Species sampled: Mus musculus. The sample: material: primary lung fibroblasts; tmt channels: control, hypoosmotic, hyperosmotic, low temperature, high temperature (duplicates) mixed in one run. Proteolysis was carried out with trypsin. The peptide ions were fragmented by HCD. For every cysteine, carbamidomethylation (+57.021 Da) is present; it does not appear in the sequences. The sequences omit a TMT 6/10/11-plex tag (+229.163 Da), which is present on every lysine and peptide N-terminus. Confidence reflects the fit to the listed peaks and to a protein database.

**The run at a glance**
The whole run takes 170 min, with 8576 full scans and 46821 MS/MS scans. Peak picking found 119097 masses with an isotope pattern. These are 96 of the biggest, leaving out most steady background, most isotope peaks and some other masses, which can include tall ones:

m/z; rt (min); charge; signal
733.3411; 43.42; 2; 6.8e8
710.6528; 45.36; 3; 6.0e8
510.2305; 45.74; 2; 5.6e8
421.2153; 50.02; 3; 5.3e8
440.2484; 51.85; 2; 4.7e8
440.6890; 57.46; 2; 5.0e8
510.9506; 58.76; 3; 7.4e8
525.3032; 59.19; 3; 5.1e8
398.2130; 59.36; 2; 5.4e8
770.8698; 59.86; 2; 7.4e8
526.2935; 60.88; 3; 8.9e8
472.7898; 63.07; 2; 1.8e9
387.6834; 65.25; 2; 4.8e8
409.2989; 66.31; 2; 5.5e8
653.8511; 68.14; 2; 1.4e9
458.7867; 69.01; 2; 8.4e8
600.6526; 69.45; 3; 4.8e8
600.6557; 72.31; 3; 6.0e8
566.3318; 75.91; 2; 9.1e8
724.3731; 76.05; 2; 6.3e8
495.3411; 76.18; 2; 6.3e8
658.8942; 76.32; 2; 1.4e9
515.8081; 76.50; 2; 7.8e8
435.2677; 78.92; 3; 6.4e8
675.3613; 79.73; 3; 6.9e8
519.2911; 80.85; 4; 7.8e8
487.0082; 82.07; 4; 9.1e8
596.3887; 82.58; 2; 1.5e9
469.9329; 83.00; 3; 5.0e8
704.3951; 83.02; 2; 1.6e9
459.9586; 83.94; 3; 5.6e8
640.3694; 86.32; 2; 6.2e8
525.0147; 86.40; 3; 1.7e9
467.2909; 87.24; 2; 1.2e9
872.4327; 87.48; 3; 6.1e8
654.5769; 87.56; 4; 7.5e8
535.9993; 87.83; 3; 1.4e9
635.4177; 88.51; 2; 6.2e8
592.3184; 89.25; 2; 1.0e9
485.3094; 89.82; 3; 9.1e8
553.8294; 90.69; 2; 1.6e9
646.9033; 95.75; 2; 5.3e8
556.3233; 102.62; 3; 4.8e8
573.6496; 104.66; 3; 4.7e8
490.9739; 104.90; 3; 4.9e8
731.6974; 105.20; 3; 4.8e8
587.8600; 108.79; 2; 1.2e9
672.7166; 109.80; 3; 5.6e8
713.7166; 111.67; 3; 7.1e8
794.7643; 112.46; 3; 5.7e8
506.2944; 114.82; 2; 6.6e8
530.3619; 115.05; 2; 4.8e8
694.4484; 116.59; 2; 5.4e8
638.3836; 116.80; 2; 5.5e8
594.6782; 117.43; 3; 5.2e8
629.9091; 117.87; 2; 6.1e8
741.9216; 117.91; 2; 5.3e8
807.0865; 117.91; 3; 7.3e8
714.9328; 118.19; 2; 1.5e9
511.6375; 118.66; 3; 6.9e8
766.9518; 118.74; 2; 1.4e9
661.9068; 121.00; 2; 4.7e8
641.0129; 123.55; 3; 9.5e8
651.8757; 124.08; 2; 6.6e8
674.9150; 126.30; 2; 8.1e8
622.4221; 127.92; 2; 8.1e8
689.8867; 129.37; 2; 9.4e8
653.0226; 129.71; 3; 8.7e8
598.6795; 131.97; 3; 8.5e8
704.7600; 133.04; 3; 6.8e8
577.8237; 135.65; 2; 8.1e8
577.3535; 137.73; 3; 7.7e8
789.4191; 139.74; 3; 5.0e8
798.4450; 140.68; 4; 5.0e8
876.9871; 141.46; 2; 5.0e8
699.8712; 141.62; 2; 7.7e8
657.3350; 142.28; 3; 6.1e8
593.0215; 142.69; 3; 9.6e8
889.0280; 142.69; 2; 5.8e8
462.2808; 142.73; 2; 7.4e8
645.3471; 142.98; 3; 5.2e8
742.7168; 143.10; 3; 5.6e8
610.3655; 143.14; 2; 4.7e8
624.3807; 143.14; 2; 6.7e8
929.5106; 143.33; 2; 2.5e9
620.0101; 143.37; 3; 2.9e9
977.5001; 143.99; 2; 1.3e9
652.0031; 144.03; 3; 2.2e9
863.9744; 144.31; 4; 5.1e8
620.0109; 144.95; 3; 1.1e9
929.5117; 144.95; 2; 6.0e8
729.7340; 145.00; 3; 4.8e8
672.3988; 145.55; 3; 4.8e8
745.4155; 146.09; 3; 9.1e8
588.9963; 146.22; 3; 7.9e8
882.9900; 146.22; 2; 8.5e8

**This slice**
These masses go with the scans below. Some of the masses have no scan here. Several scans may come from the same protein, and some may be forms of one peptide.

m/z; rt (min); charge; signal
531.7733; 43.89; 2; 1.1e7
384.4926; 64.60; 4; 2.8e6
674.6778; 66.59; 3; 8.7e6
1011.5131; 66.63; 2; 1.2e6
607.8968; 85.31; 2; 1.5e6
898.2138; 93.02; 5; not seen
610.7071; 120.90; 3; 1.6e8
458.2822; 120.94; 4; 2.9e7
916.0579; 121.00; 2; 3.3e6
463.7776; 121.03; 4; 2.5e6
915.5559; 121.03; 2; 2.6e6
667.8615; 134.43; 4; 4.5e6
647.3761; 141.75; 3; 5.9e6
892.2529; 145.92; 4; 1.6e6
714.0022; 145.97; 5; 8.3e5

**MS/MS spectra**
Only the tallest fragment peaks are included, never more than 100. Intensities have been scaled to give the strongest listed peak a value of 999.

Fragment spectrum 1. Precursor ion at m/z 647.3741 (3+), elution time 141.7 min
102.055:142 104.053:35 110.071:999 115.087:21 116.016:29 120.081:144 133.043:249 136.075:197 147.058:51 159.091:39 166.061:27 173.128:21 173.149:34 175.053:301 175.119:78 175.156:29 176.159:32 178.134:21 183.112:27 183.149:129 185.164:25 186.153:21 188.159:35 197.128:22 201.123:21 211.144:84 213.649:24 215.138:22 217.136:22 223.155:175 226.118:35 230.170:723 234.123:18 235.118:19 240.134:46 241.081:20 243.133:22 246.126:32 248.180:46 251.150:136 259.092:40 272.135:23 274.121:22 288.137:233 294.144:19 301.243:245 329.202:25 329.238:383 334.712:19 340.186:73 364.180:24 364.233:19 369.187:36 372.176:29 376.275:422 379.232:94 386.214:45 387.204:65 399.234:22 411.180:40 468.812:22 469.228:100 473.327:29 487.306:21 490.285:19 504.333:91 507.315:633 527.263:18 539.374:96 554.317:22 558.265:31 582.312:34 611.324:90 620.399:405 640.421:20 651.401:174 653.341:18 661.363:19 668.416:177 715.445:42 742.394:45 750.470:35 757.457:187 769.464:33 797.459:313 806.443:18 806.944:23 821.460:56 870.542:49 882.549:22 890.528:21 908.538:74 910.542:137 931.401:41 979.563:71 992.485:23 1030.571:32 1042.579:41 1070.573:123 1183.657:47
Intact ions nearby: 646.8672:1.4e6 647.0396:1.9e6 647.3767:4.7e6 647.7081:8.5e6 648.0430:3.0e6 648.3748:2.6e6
Peak identities:
* 376.275 = y1
* 507.315 = y2
* 620.399 = y3
* 757.457 = y4
* 379.232 = y4++
* 870.542 = y5
* 1030.571 = y6
* 806.443 = y11++
* 329.238 = b1
* 539.374 = b3
* 668.416 = b4
* 797.459 = b5
* 910.542 = b6
* 1070.573 = b7
* 1183.657 = b8
* 490.285 = y2-NH3
* 301.243 = a1
* 640.421 = a4
* 769.464 = a5
* 882.549 = a6
* 1042.579 = a7
* 183.149 = PL-CO internal
* 211.144 = PL internal
* 215.138 = LE-CO internal
* 223.155 = LH-CO internal
* 241.081 = EE-H2O internal
* 243.133 = LE internal
* 246.126 = LC-CO internal
* 251.150 = LH internal
* 259.092 = EE internal
* 274.121 = LC internal
* 340.186 = PLE internal
* 364.233 = LHI internal
* 372.176 = LEE internal
* 387.204 = LCL internal
* 411.180 = CLH internal
* 469.228 = PLEE internal
* 582.312 = PLEEL internal
* 102.055 = imm(E)
* 104.053 = imm(M)
* 110.071 = imm(H)
* 133.043 = imm(C(cam))
* 230.170 = tag ion
* 806.944 = y11++ isotope
Assignment: VPLEELCLHIMK
Conf.: confident, 99%
Protein: ATP-dependent RNA helicase DHX29 (Dhx29, Q6PGC1)

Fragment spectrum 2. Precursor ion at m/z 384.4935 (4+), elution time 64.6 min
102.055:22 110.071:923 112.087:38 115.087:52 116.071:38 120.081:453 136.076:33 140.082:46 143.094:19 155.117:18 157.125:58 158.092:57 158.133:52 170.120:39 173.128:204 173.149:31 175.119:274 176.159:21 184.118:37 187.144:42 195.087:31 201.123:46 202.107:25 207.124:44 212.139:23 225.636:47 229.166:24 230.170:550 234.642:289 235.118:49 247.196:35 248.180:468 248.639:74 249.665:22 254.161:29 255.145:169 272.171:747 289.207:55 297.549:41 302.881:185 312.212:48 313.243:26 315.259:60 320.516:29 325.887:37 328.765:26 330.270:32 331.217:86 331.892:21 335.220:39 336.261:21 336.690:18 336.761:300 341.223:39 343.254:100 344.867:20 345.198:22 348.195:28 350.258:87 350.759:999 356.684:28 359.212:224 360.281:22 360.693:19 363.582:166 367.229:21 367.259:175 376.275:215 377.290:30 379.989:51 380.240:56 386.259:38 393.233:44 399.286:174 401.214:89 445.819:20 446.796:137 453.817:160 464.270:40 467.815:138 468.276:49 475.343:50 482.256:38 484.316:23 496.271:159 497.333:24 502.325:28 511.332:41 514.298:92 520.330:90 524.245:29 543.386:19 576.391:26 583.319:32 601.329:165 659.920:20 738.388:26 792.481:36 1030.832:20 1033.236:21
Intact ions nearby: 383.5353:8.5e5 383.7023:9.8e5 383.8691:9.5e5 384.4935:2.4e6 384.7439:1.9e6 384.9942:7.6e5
Peak identities:
* 175.119 = y1
* 272.171 = y2
* 401.214 = y3
* 514.298 = y4
* 601.329 = y5
* 738.388 = y6
* 343.254 = b1
* 350.759 = b2++
* 399.286 = b3++
* 467.815 = b4++
* 312.212 = b4+++
* 511.332 = b5++
* 341.223 = b5+++
* 158.092 = y1-NH3
* 254.161 = y2-H2O
* 255.145 = y2-NH3
* 583.319 = y5-H2O
* 360.693 = y6-H2O++
* 502.325 = b5-H2O++
* 315.259 = a1
* 379.989 = precursor-H2O++++
* 173.128 = SL-CO internal
* 201.123 = SL internal
* 207.124 = PH-CO internal
* 235.118 = PH internal
* 102.055 = imm(E)
* 110.071 = imm(H)
* 112.087 = imm(R-NH3)
* 230.170 = tag ion
* 380.240 = precursor-H2O++++ isotope
Assignment: LKPHSLEPR
Conf.: confident, 99%
Protein: RING finger protein unkempt homolog (Unk, Q8BL48)

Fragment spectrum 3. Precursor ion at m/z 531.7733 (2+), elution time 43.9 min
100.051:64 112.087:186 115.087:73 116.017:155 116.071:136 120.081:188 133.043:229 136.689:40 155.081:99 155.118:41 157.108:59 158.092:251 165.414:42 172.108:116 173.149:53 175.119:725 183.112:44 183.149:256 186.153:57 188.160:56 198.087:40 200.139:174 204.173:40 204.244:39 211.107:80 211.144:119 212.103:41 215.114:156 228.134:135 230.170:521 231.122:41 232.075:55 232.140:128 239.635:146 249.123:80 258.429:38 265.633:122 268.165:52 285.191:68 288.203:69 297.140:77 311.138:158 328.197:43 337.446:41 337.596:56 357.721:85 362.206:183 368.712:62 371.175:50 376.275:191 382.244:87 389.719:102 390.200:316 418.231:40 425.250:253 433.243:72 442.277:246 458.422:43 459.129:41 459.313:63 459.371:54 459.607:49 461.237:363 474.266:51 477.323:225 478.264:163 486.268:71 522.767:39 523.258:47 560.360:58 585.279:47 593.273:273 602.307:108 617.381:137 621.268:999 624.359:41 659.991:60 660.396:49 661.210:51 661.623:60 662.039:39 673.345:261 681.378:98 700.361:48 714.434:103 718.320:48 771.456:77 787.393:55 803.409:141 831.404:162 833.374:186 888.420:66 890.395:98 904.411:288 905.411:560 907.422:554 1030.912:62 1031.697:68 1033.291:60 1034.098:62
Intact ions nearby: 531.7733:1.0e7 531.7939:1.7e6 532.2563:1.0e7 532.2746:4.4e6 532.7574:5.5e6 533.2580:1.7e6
Peak identities:
* 175.119 = y1
* 232.140 = y2
* 442.277 = y4
* 602.307 = y5
* 673.345 = y6
* 390.200 = b1
* 461.237 = b2
* 621.268 = b3
* 718.320 = b4
* 831.404 = b5
* 888.420 = b6
* 157.108 = y1-H2O
* 158.092 = y1-NH3
* 215.114 = y2-NH3
* 328.197 = y3-NH3
* 425.250 = y4-NH3
* 585.279 = y5-NH3
* 362.206 = a1
* 433.243 = a2
* 593.273 = a3
* 803.409 = a5
* 522.767 = precursor-H2O++
* 523.258 = precursor-NH3++
* 268.165 = PLG internal
* 371.175 = CPL internal
* 112.087 = imm(R-NH3)
* 133.043 = imm(C(cam))
* 230.170 = tag ion
Assignment: CACPLGR
Conf.: confident, 99%
Protein: Agrin (Agrn, A2ASQ1)

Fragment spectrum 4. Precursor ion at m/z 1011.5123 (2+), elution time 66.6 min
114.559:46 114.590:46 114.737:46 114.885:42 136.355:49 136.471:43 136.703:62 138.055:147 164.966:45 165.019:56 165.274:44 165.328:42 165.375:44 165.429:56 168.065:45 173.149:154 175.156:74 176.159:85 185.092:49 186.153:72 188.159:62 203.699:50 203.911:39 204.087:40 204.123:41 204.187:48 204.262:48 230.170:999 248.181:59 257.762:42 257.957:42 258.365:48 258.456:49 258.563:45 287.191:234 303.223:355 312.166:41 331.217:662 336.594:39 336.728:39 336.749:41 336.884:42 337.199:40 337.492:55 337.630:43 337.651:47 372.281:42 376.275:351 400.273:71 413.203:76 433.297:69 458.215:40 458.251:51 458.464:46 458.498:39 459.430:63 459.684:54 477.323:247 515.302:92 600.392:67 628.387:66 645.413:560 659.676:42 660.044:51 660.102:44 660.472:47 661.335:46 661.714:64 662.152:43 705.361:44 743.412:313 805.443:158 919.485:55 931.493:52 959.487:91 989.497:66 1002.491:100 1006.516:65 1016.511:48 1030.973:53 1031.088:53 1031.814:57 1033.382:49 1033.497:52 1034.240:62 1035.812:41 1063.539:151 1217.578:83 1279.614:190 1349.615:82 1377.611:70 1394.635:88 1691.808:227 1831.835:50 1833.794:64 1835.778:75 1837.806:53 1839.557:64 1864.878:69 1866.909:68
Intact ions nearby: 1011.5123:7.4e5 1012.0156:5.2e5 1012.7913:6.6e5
Peak identities:
* 376.275 = y1
* 477.323 = y2
* 645.413 = y4
* 805.443 = y5
* 919.485 = y6
* 1006.516 = y7
* 1063.539 = y8
* 1279.614 = y10
* 1394.635 = y11
* 1691.808 = y14
* 331.217 = b1
* 515.302 = b3
* 628.387 = b4
* 743.412 = b5
* 959.487 = b7
* 1016.511 = b8
* 1217.578 = b10
* 1377.611 = b11
* 989.497 = y7-NH3
* 303.223 = a1
* 400.273 = a2
* 600.392 = a4
* 931.493 = a7
* 1349.615 = a11
* 185.092 = PS internal
* 413.203 = PSLD internal
* 230.170 = tag ion
Assignment: TPSLDSEGSNCPATK
Conf.: confident, 99%
Protein: Agrin (Agrn, A2ASQ1)

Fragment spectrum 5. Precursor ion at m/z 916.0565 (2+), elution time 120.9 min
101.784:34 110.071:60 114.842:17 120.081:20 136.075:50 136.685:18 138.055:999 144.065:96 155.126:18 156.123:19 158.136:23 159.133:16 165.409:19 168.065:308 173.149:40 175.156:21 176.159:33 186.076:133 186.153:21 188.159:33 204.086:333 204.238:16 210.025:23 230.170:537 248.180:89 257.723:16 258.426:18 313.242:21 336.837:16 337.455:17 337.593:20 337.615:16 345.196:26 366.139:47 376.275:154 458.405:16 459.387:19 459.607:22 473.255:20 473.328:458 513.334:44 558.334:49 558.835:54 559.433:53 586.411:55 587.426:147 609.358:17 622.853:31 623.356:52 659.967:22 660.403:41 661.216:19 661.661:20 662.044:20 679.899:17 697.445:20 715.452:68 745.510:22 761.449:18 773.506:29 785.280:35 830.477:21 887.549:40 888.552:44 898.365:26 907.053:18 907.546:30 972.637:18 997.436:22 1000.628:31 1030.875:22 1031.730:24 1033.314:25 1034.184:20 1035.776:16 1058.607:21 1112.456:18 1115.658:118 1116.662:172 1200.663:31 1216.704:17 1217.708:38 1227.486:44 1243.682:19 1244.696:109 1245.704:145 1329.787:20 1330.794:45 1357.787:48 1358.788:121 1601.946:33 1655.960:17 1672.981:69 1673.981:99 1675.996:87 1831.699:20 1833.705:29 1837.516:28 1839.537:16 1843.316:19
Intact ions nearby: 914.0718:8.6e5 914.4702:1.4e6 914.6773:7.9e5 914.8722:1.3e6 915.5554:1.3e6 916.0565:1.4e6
Peak identities:
* 376.275 = y1
* 473.328 = y2
* 586.411 = y3
* 715.452 = y4
* 830.477 = y5
* 1243.682 = y8
* 587.426 = b1
* 773.506 = b2
* 887.549 = b3
* 1000.628 = b4
* 1115.658 = b5
* 558.334 = b5++
* 1244.696 = b6
* 622.853 = b6++
* 1357.787 = b7
* 697.445 = y4-H2O
* 559.433 = a1
* 745.510 = a2
* 972.637 = a4
* 1216.704 = a6
* 1329.787 = a7
* 230.170 = tag ion
* 558.835 = b5++ isotope
* 623.356 = b6++ isotope
* 888.552 = b3 isotope
* 1116.662 = b5 isotope
* 1217.708 = a6 isotope
* 1245.704 = b6 isotope
* 1330.794 = a7 isotope
* 1358.788 = b7 isotope
Assignment: KWNLDELPK selected as M+1
Conf.: confident, 99%
Protein: Probable ATP-dependent RNA helicase DDX5 (Ddx5, Q61656)

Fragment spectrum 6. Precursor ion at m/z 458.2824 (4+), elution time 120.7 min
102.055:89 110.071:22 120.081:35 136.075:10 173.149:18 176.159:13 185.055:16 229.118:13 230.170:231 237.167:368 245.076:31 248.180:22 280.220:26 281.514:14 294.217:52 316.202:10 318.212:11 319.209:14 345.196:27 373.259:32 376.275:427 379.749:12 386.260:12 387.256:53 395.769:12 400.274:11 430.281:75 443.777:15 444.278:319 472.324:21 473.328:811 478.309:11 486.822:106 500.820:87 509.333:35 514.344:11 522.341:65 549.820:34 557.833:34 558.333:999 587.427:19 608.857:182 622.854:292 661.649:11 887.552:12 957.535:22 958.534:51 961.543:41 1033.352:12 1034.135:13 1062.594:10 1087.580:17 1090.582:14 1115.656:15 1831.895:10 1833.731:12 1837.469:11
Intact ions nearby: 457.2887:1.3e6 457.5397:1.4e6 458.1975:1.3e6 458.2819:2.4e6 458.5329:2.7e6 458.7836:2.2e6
Peak identities:
* 376.275 = y1
* 473.328 = y2
* 237.167 = y2++
* 587.427 = b1
* 294.217 = b1++
* 387.256 = b2++
* 887.552 = b3
* 444.278 = b3++
* 500.820 = b4++
* 1115.656 = b5
* 558.333 = b5++
* 622.854 = b6++
* 549.820 = b5-NH3++
* 229.118 = LD internal
* 245.076 = DE internal
* 102.055 = imm(E)
* 230.170 = tag ion
Assignment: KWNLDELPK
Conf.: confident, 99%
Protein: Probable ATP-dependent RNA helicase DDX5 (Ddx5, Q61656)

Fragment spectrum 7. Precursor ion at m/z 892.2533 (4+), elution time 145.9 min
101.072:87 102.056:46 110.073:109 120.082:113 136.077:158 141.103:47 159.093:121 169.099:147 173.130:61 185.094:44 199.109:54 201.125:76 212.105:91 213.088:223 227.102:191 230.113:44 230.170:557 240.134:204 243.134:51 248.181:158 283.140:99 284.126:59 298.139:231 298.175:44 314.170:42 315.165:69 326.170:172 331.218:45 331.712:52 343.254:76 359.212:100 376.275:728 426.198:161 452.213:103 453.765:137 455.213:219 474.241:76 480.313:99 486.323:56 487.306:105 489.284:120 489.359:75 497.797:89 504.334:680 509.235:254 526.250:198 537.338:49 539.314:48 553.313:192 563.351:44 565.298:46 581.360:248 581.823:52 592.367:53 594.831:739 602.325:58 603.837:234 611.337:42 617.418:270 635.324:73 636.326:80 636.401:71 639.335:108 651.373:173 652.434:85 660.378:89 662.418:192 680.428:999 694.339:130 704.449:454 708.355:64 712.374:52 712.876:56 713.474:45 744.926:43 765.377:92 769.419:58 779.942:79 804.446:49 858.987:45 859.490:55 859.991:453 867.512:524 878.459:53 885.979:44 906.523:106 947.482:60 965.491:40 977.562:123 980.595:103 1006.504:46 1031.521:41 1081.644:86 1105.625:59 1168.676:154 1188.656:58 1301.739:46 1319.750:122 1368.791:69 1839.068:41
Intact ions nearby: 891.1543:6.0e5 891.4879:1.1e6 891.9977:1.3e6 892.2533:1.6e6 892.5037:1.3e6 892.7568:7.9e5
Peak identities:
* 376.275 = y1
* 504.334 = y2
* 617.418 = y3
* 704.449 = y4
* 867.512 = y5
* 980.595 = y6
* 1081.644 = y7
* 1168.676 = y8
* 1368.791 = y10
* 343.254 = b1
* 480.313 = b2
* 581.360 = b3
* 680.428 = b4
* 906.523 = b6
* 453.765 = b6++
* 977.562 = b7
* 489.284 = b7++
* 1105.625 = b8
* 553.313 = b8++
* 603.837 = b9++
* 1319.750 = b10
* 660.378 = b10++
* 779.942 = b13++
* 885.979 = b15++
* 486.323 = y2-H2O
* 487.306 = y2-NH3
* 563.351 = b3-H2O
* 662.418 = b4-H2O
* 331.712 = b4-H2O++
* 1188.656 = b9-H2O
* 594.831 = b9-H2O++
* 1301.739 = b10-H2O
* 651.373 = b10-H2O++
* 652.434 = a4
* 141.103 = PA-CO internal
* 169.099 = PA internal
* 173.130 = TV-CO internal
* 185.094 = PD-CO internal
* 199.109 = PE-CO internal
* 201.125 = TV internal
* 212.105 = QT-H2O internal
* 213.088 = PD internal
* 227.102 = PE internal
* 230.113 = QT internal
* 240.134 = PAA internal
* 243.134 = LE internal
* 284.126 = APD internal
* 298.139 = PEA internal
* 298.175 = TVP internal
* 314.170 = LEA internal
* 326.170 = VPE internal
* 426.198 = PEAQ internal
* 452.213 = PAAPD internal
* 455.213 = PDLE internal
* 526.250 = PDLEA internal
* 565.298 = PAAPDL internal
* 639.335 = PDLEAL internal
* 110.073 = imm(H)
* 136.077 = imm(Y)
* 230.170 = tag ion
Assignment: LHTVPEAQTLPAAPDLEALSLSTLYSIQK selected as M+1
Conf.: confident, 99%
Protein: RING finger protein unkempt homolog (Unk, Q8BL48)

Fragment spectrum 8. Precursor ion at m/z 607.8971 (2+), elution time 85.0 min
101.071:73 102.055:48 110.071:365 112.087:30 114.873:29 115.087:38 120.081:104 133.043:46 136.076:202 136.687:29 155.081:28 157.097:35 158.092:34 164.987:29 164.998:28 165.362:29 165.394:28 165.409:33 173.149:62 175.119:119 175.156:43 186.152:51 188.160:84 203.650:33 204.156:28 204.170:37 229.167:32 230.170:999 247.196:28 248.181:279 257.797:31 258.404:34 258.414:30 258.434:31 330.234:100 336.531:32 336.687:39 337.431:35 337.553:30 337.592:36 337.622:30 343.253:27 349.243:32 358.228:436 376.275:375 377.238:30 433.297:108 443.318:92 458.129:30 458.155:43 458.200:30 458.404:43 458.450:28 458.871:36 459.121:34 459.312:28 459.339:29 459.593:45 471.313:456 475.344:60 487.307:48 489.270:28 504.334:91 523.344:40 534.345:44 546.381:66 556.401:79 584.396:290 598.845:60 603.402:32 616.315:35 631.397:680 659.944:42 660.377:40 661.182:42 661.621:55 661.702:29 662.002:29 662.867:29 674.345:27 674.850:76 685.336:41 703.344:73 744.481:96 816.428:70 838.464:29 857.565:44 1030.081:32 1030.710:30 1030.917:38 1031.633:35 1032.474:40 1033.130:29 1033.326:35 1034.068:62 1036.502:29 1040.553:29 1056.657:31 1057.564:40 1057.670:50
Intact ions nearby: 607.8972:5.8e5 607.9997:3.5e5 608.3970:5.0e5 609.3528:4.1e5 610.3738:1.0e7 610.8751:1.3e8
Peak identities:
* 376.275 = y1
* 433.297 = y2
* 534.345 = y3
* 631.397 = y4
* 744.481 = y5
* 857.565 = y6
* 358.228 = b1
* 471.313 = b2
* 584.396 = b3
* 330.234 = a1
* 443.318 = a2
* 556.401 = a3
* 101.071 = imm(Q)
* 230.170 = tag ion
Assignment: QLIPTGK
Conf.: confident, 99%
Protein: Glutamate rich 3 (Erich3, F6QRE9) (or a close relative)

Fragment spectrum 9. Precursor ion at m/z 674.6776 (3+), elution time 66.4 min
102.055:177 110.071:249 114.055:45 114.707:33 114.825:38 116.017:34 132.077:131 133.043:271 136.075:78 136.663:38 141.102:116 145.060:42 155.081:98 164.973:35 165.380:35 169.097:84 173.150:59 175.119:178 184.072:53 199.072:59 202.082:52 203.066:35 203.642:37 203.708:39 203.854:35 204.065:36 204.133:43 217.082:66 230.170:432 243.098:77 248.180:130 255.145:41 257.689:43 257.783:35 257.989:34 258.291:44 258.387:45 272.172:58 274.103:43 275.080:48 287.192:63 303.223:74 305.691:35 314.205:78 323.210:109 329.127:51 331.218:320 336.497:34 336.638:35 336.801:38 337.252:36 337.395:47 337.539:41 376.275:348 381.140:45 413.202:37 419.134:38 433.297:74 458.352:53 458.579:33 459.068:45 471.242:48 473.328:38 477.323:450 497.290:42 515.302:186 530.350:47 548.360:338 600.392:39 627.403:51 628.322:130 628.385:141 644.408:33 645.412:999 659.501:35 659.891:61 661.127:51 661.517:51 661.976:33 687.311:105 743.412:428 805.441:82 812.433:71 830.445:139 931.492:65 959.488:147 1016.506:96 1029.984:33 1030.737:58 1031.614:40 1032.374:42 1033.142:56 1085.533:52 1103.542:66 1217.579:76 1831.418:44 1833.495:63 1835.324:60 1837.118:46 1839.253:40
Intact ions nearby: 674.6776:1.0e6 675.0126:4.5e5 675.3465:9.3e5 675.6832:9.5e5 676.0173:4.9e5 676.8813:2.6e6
Same neutral mass as scan 4, at another charge and at about the same time. The peaks in common include that scan's b5, b7, b8, b10, y1, y2, y4 and y5.
Peak identities:
* 376.275 = y1
* 477.323 = y2
* 548.360 = y3
* 645.412 = y4
* 323.210 = y4++
* 805.441 = y5
* 331.218 = b1
* 515.302 = b3
* 628.385 = b4
* 743.412 = b5
* 830.445 = b6
* 959.488 = b7
* 1016.506 = b8
* 1103.542 = b9
* 1217.579 = b10
* 530.350 = y3-H2O
* 627.403 = y4-H2O
* 314.205 = y4-H2O++
* 497.290 = b3-H2O
* 812.433 = b6-H2O
* 1085.533 = b9-H2O
* 303.223 = a1
* 600.392 = a4
* 931.492 = a7
* 141.102 = PA-CO internal
* 145.060 = GS internal
* 169.097 = PA internal
* 184.072 = SN-H2O internal
* 199.072 = SE-H2O internal
* 202.082 = SN internal
* 203.066 = DS internal
* 217.082 = SE internal
* 274.103 = SEG internal
* 275.080 = NC internal
* 329.127 = CPA internal
* 413.202 = PSLD internal
* 419.134 = GSNC internal
* 102.055 = imm(E)
* 133.043 = imm(C(cam))
* 230.170 = tag ion
Assignment: TPSLDSEGSNCPATK
Conf.: confident, 99%
Protein: Agrin (Agrn, A2ASQ1)

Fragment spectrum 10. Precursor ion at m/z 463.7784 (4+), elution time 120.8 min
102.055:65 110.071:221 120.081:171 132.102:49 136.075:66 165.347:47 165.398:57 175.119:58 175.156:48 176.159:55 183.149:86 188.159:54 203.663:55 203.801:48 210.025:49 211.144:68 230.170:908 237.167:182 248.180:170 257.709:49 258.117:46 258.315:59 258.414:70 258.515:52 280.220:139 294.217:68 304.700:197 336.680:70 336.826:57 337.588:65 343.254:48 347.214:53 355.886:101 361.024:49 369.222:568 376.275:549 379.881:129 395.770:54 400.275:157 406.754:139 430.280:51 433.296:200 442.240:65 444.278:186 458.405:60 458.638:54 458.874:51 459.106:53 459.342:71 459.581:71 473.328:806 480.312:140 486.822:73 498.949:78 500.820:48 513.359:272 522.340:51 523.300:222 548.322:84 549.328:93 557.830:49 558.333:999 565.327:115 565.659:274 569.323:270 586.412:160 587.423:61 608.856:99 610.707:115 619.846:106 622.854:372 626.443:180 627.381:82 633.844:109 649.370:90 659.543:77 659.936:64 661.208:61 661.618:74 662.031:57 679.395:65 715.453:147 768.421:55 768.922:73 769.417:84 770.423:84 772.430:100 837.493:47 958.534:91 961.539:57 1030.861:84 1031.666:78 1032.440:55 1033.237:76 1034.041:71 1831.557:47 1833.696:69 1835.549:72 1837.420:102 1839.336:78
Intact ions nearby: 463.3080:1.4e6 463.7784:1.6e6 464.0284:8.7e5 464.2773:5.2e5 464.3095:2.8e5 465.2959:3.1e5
Compared with scan 6, the neutral mass is about 21.98 Da heavier. Shared peaks include that scan's b1, b1++, b3++, b4++, b5++, y1, y2 and y2++. Moved by the same mass, divided by the ion's charge: scan 6's b6++ to 633.844.
Peak identities:
* 376.275 = y1
* 473.328 = y2
* 237.167 = y2++
* 586.412 = y3
* 369.222 = y4++
* 587.423 = b1
* 294.217 = b1++
* 444.278 = b3++
* 500.820 = b4++
* 558.333 = b5++
* 633.844 = b6++
* 549.328 = b5-H2O++
* 230.170 = tag ion
Assignment: KWNLDELPK, carrying a sodium ion in place of a proton (+21.982 Da) at an undetermined site
Conf.: fairly confident, 90%
Protein: Probable ATP-dependent RNA helicase DDX5 (Ddx5, Q61656)

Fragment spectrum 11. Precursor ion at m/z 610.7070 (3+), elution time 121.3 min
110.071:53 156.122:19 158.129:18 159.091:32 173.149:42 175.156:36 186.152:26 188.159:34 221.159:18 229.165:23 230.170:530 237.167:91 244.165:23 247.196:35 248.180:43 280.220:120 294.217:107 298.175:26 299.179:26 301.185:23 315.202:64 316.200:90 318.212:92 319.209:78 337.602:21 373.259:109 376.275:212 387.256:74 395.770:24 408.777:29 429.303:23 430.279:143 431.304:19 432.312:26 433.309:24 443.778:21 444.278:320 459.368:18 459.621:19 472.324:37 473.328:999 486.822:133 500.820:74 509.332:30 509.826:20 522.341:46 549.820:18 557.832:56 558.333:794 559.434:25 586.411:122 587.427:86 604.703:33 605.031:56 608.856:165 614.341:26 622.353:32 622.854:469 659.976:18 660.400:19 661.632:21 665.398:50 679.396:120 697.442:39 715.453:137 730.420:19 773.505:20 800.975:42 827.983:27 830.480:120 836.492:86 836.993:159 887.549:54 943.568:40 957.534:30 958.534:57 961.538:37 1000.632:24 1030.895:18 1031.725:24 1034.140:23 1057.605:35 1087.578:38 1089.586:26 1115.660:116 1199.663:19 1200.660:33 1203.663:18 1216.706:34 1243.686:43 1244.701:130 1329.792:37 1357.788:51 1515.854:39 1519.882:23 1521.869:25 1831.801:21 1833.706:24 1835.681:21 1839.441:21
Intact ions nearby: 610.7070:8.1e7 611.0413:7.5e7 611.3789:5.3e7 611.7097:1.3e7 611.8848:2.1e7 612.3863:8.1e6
The same neutral mass as scan 6, at another charge. Recurring here: that scan's b3++, b4++, b5, b5++, b6++, y1, y2 and y2++.
Peak identities:
* 376.275 = y1
* 473.328 = y2
* 237.167 = y2++
* 586.411 = y3
* 715.453 = y4
* 830.480 = y5
* 943.568 = y6
* 1057.605 = y7
* 1243.686 = y8
* 587.427 = b1
* 294.217 = b1++
* 773.505 = b2
* 387.256 = b2++
* 887.549 = b3
* 444.278 = b3++
* 1000.632 = b4
* 500.820 = b4++
* 1115.660 = b5
* 558.333 = b5++
* 1244.701 = b6
* 622.854 = b6++
* 1357.788 = b7
* 679.396 = b7++
* 697.442 = y4-H2O
* 549.820 = b5-NH3++
* 614.341 = b6-NH3++
* 559.434 = a1
* 1216.706 = a6
* 1329.792 = a7
* 604.703 = precursor-H2O+++
* 605.031 = precursor-NH3+++
* 159.091 = imm(W)
* 230.170 = tag ion
Assignment: KWNLDELPK
Conf.: confident, 99%
Protein: Probable ATP-dependent RNA helicase DDX5 (Ddx5, Q61656)

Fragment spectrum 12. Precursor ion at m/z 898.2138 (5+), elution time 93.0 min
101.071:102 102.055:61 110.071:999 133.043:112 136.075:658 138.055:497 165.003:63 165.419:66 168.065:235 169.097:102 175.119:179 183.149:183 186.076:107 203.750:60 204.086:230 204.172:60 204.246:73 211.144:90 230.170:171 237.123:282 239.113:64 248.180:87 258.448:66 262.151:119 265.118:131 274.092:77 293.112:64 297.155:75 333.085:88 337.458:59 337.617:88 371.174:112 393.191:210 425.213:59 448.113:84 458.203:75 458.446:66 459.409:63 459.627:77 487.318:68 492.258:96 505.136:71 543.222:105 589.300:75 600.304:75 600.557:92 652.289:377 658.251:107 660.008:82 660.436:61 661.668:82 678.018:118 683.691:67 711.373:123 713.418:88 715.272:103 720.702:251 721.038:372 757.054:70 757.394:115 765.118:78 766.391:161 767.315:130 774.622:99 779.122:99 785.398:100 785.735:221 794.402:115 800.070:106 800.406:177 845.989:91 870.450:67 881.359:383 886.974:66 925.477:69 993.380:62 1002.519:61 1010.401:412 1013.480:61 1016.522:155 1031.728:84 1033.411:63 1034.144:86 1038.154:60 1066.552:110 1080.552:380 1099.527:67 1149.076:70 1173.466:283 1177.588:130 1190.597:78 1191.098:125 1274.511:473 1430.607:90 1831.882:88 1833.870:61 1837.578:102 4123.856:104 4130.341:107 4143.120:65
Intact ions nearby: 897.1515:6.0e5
Peak identities:
* 175.119 = y1
* 262.151 = y2
* 393.191 = y3
* 492.258 = y4
* 652.289 = y5
* 767.315 = y6
* 881.359 = y7
* 1010.401 = y8
* 1173.466 = y9
* 1274.511 = y10
* 1430.607 = y12
* 487.318 = b2
* 1016.522 = b15++
* 678.018 = b15+++
* 1080.552 = b16++
* 720.702 = b16+++
* 1149.076 = b17++
* 766.391 = b17+++
* 800.070 = b18+++
* 1038.154 = b25+++
* 993.380 = y8-NH3
* 1190.597 = b18-H2O++
* 1191.098 = b18-NH3++
* 169.097 = PA internal
* 183.149 = PI-CO internal
* 211.144 = PI internal
* 237.123 = TY-CO internal
* 239.113 = HT internal
* 265.118 = TY internal
* 293.112 = YE internal
* 297.155 = PAQ internal
* 333.085 = CGD internal
* 371.174 = PIC internal
* 448.113 = CGDD internal
* 543.222 = PICGD internal
* 658.251 = PICGDD internal
* 101.071 = imm(Q)
* 102.055 = imm(E)
* 110.071 = imm(H)
* 133.043 = imm(C(cam))
* 136.075 = imm(Y)
* 230.170 = tag ion
* 721.038 = b16+++ isotope
* 800.406 = b18+++ isotope
Assignment: TRHPEMLLRPENCPAQHTPICGDDGVTYENDCVMSR selected as M+2
Conf.: fairly confident, 90%
Protein: Agrin (Agrn, A2ASQ1)

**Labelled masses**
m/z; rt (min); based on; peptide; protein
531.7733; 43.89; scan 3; CACPLGR; Agrn
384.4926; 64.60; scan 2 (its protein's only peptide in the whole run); LKPHSLEPR; Unk (rests on one peptide)
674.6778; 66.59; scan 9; TPSLDSEGSNCPATK; Agrn
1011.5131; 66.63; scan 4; TPSLDSEGSNCPATK; Agrn
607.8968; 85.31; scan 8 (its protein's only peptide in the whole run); QLIPTGK; Erich3 (or a close relative) (rests on one peptide)
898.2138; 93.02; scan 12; TRHPEMLLRPENCPAQHTPICGDDGVTYENDCVMSR selected as M+2; Agrn
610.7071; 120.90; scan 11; KWNLDELPK; Ddx5
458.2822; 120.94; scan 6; KWNLDELPK; Ddx5
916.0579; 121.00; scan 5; KWNLDELPK selected as M+1; Ddx5
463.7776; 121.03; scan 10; KWNLDELPK and a sodium ion in place of a proton (+21.982 Da), position not fixed by the fragments; Ddx5
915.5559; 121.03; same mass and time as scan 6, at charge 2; KWNLDELPK; Ddx5
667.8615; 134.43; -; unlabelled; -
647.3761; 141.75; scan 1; VPLEELCLHIMK; Dhx29
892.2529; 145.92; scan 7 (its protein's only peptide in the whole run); LHTVPEAQTLPAAPDLEALSLSTLYSIQK selected as M+1; Unk (rests on one peptide)
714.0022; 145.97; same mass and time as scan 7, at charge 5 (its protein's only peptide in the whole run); LHTVPEAQTLPAAPDLEALSLSTLYSIQK selected as M+1; Unk (rests on one peptide)

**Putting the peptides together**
- Scans 2 and 7: 2 peptides of RING finger protein unkempt homolog (Unk, Q8BL48). These scans cover residues 438-446 and 720-748 of its 810 residues.
- Scans 3, 4, 9 and 12: 3 peptides of Agrin (Agrn, A2ASQ1). These scans cover residues 232-267, 1002-1016 and 1495-1501 of its 1950 residues.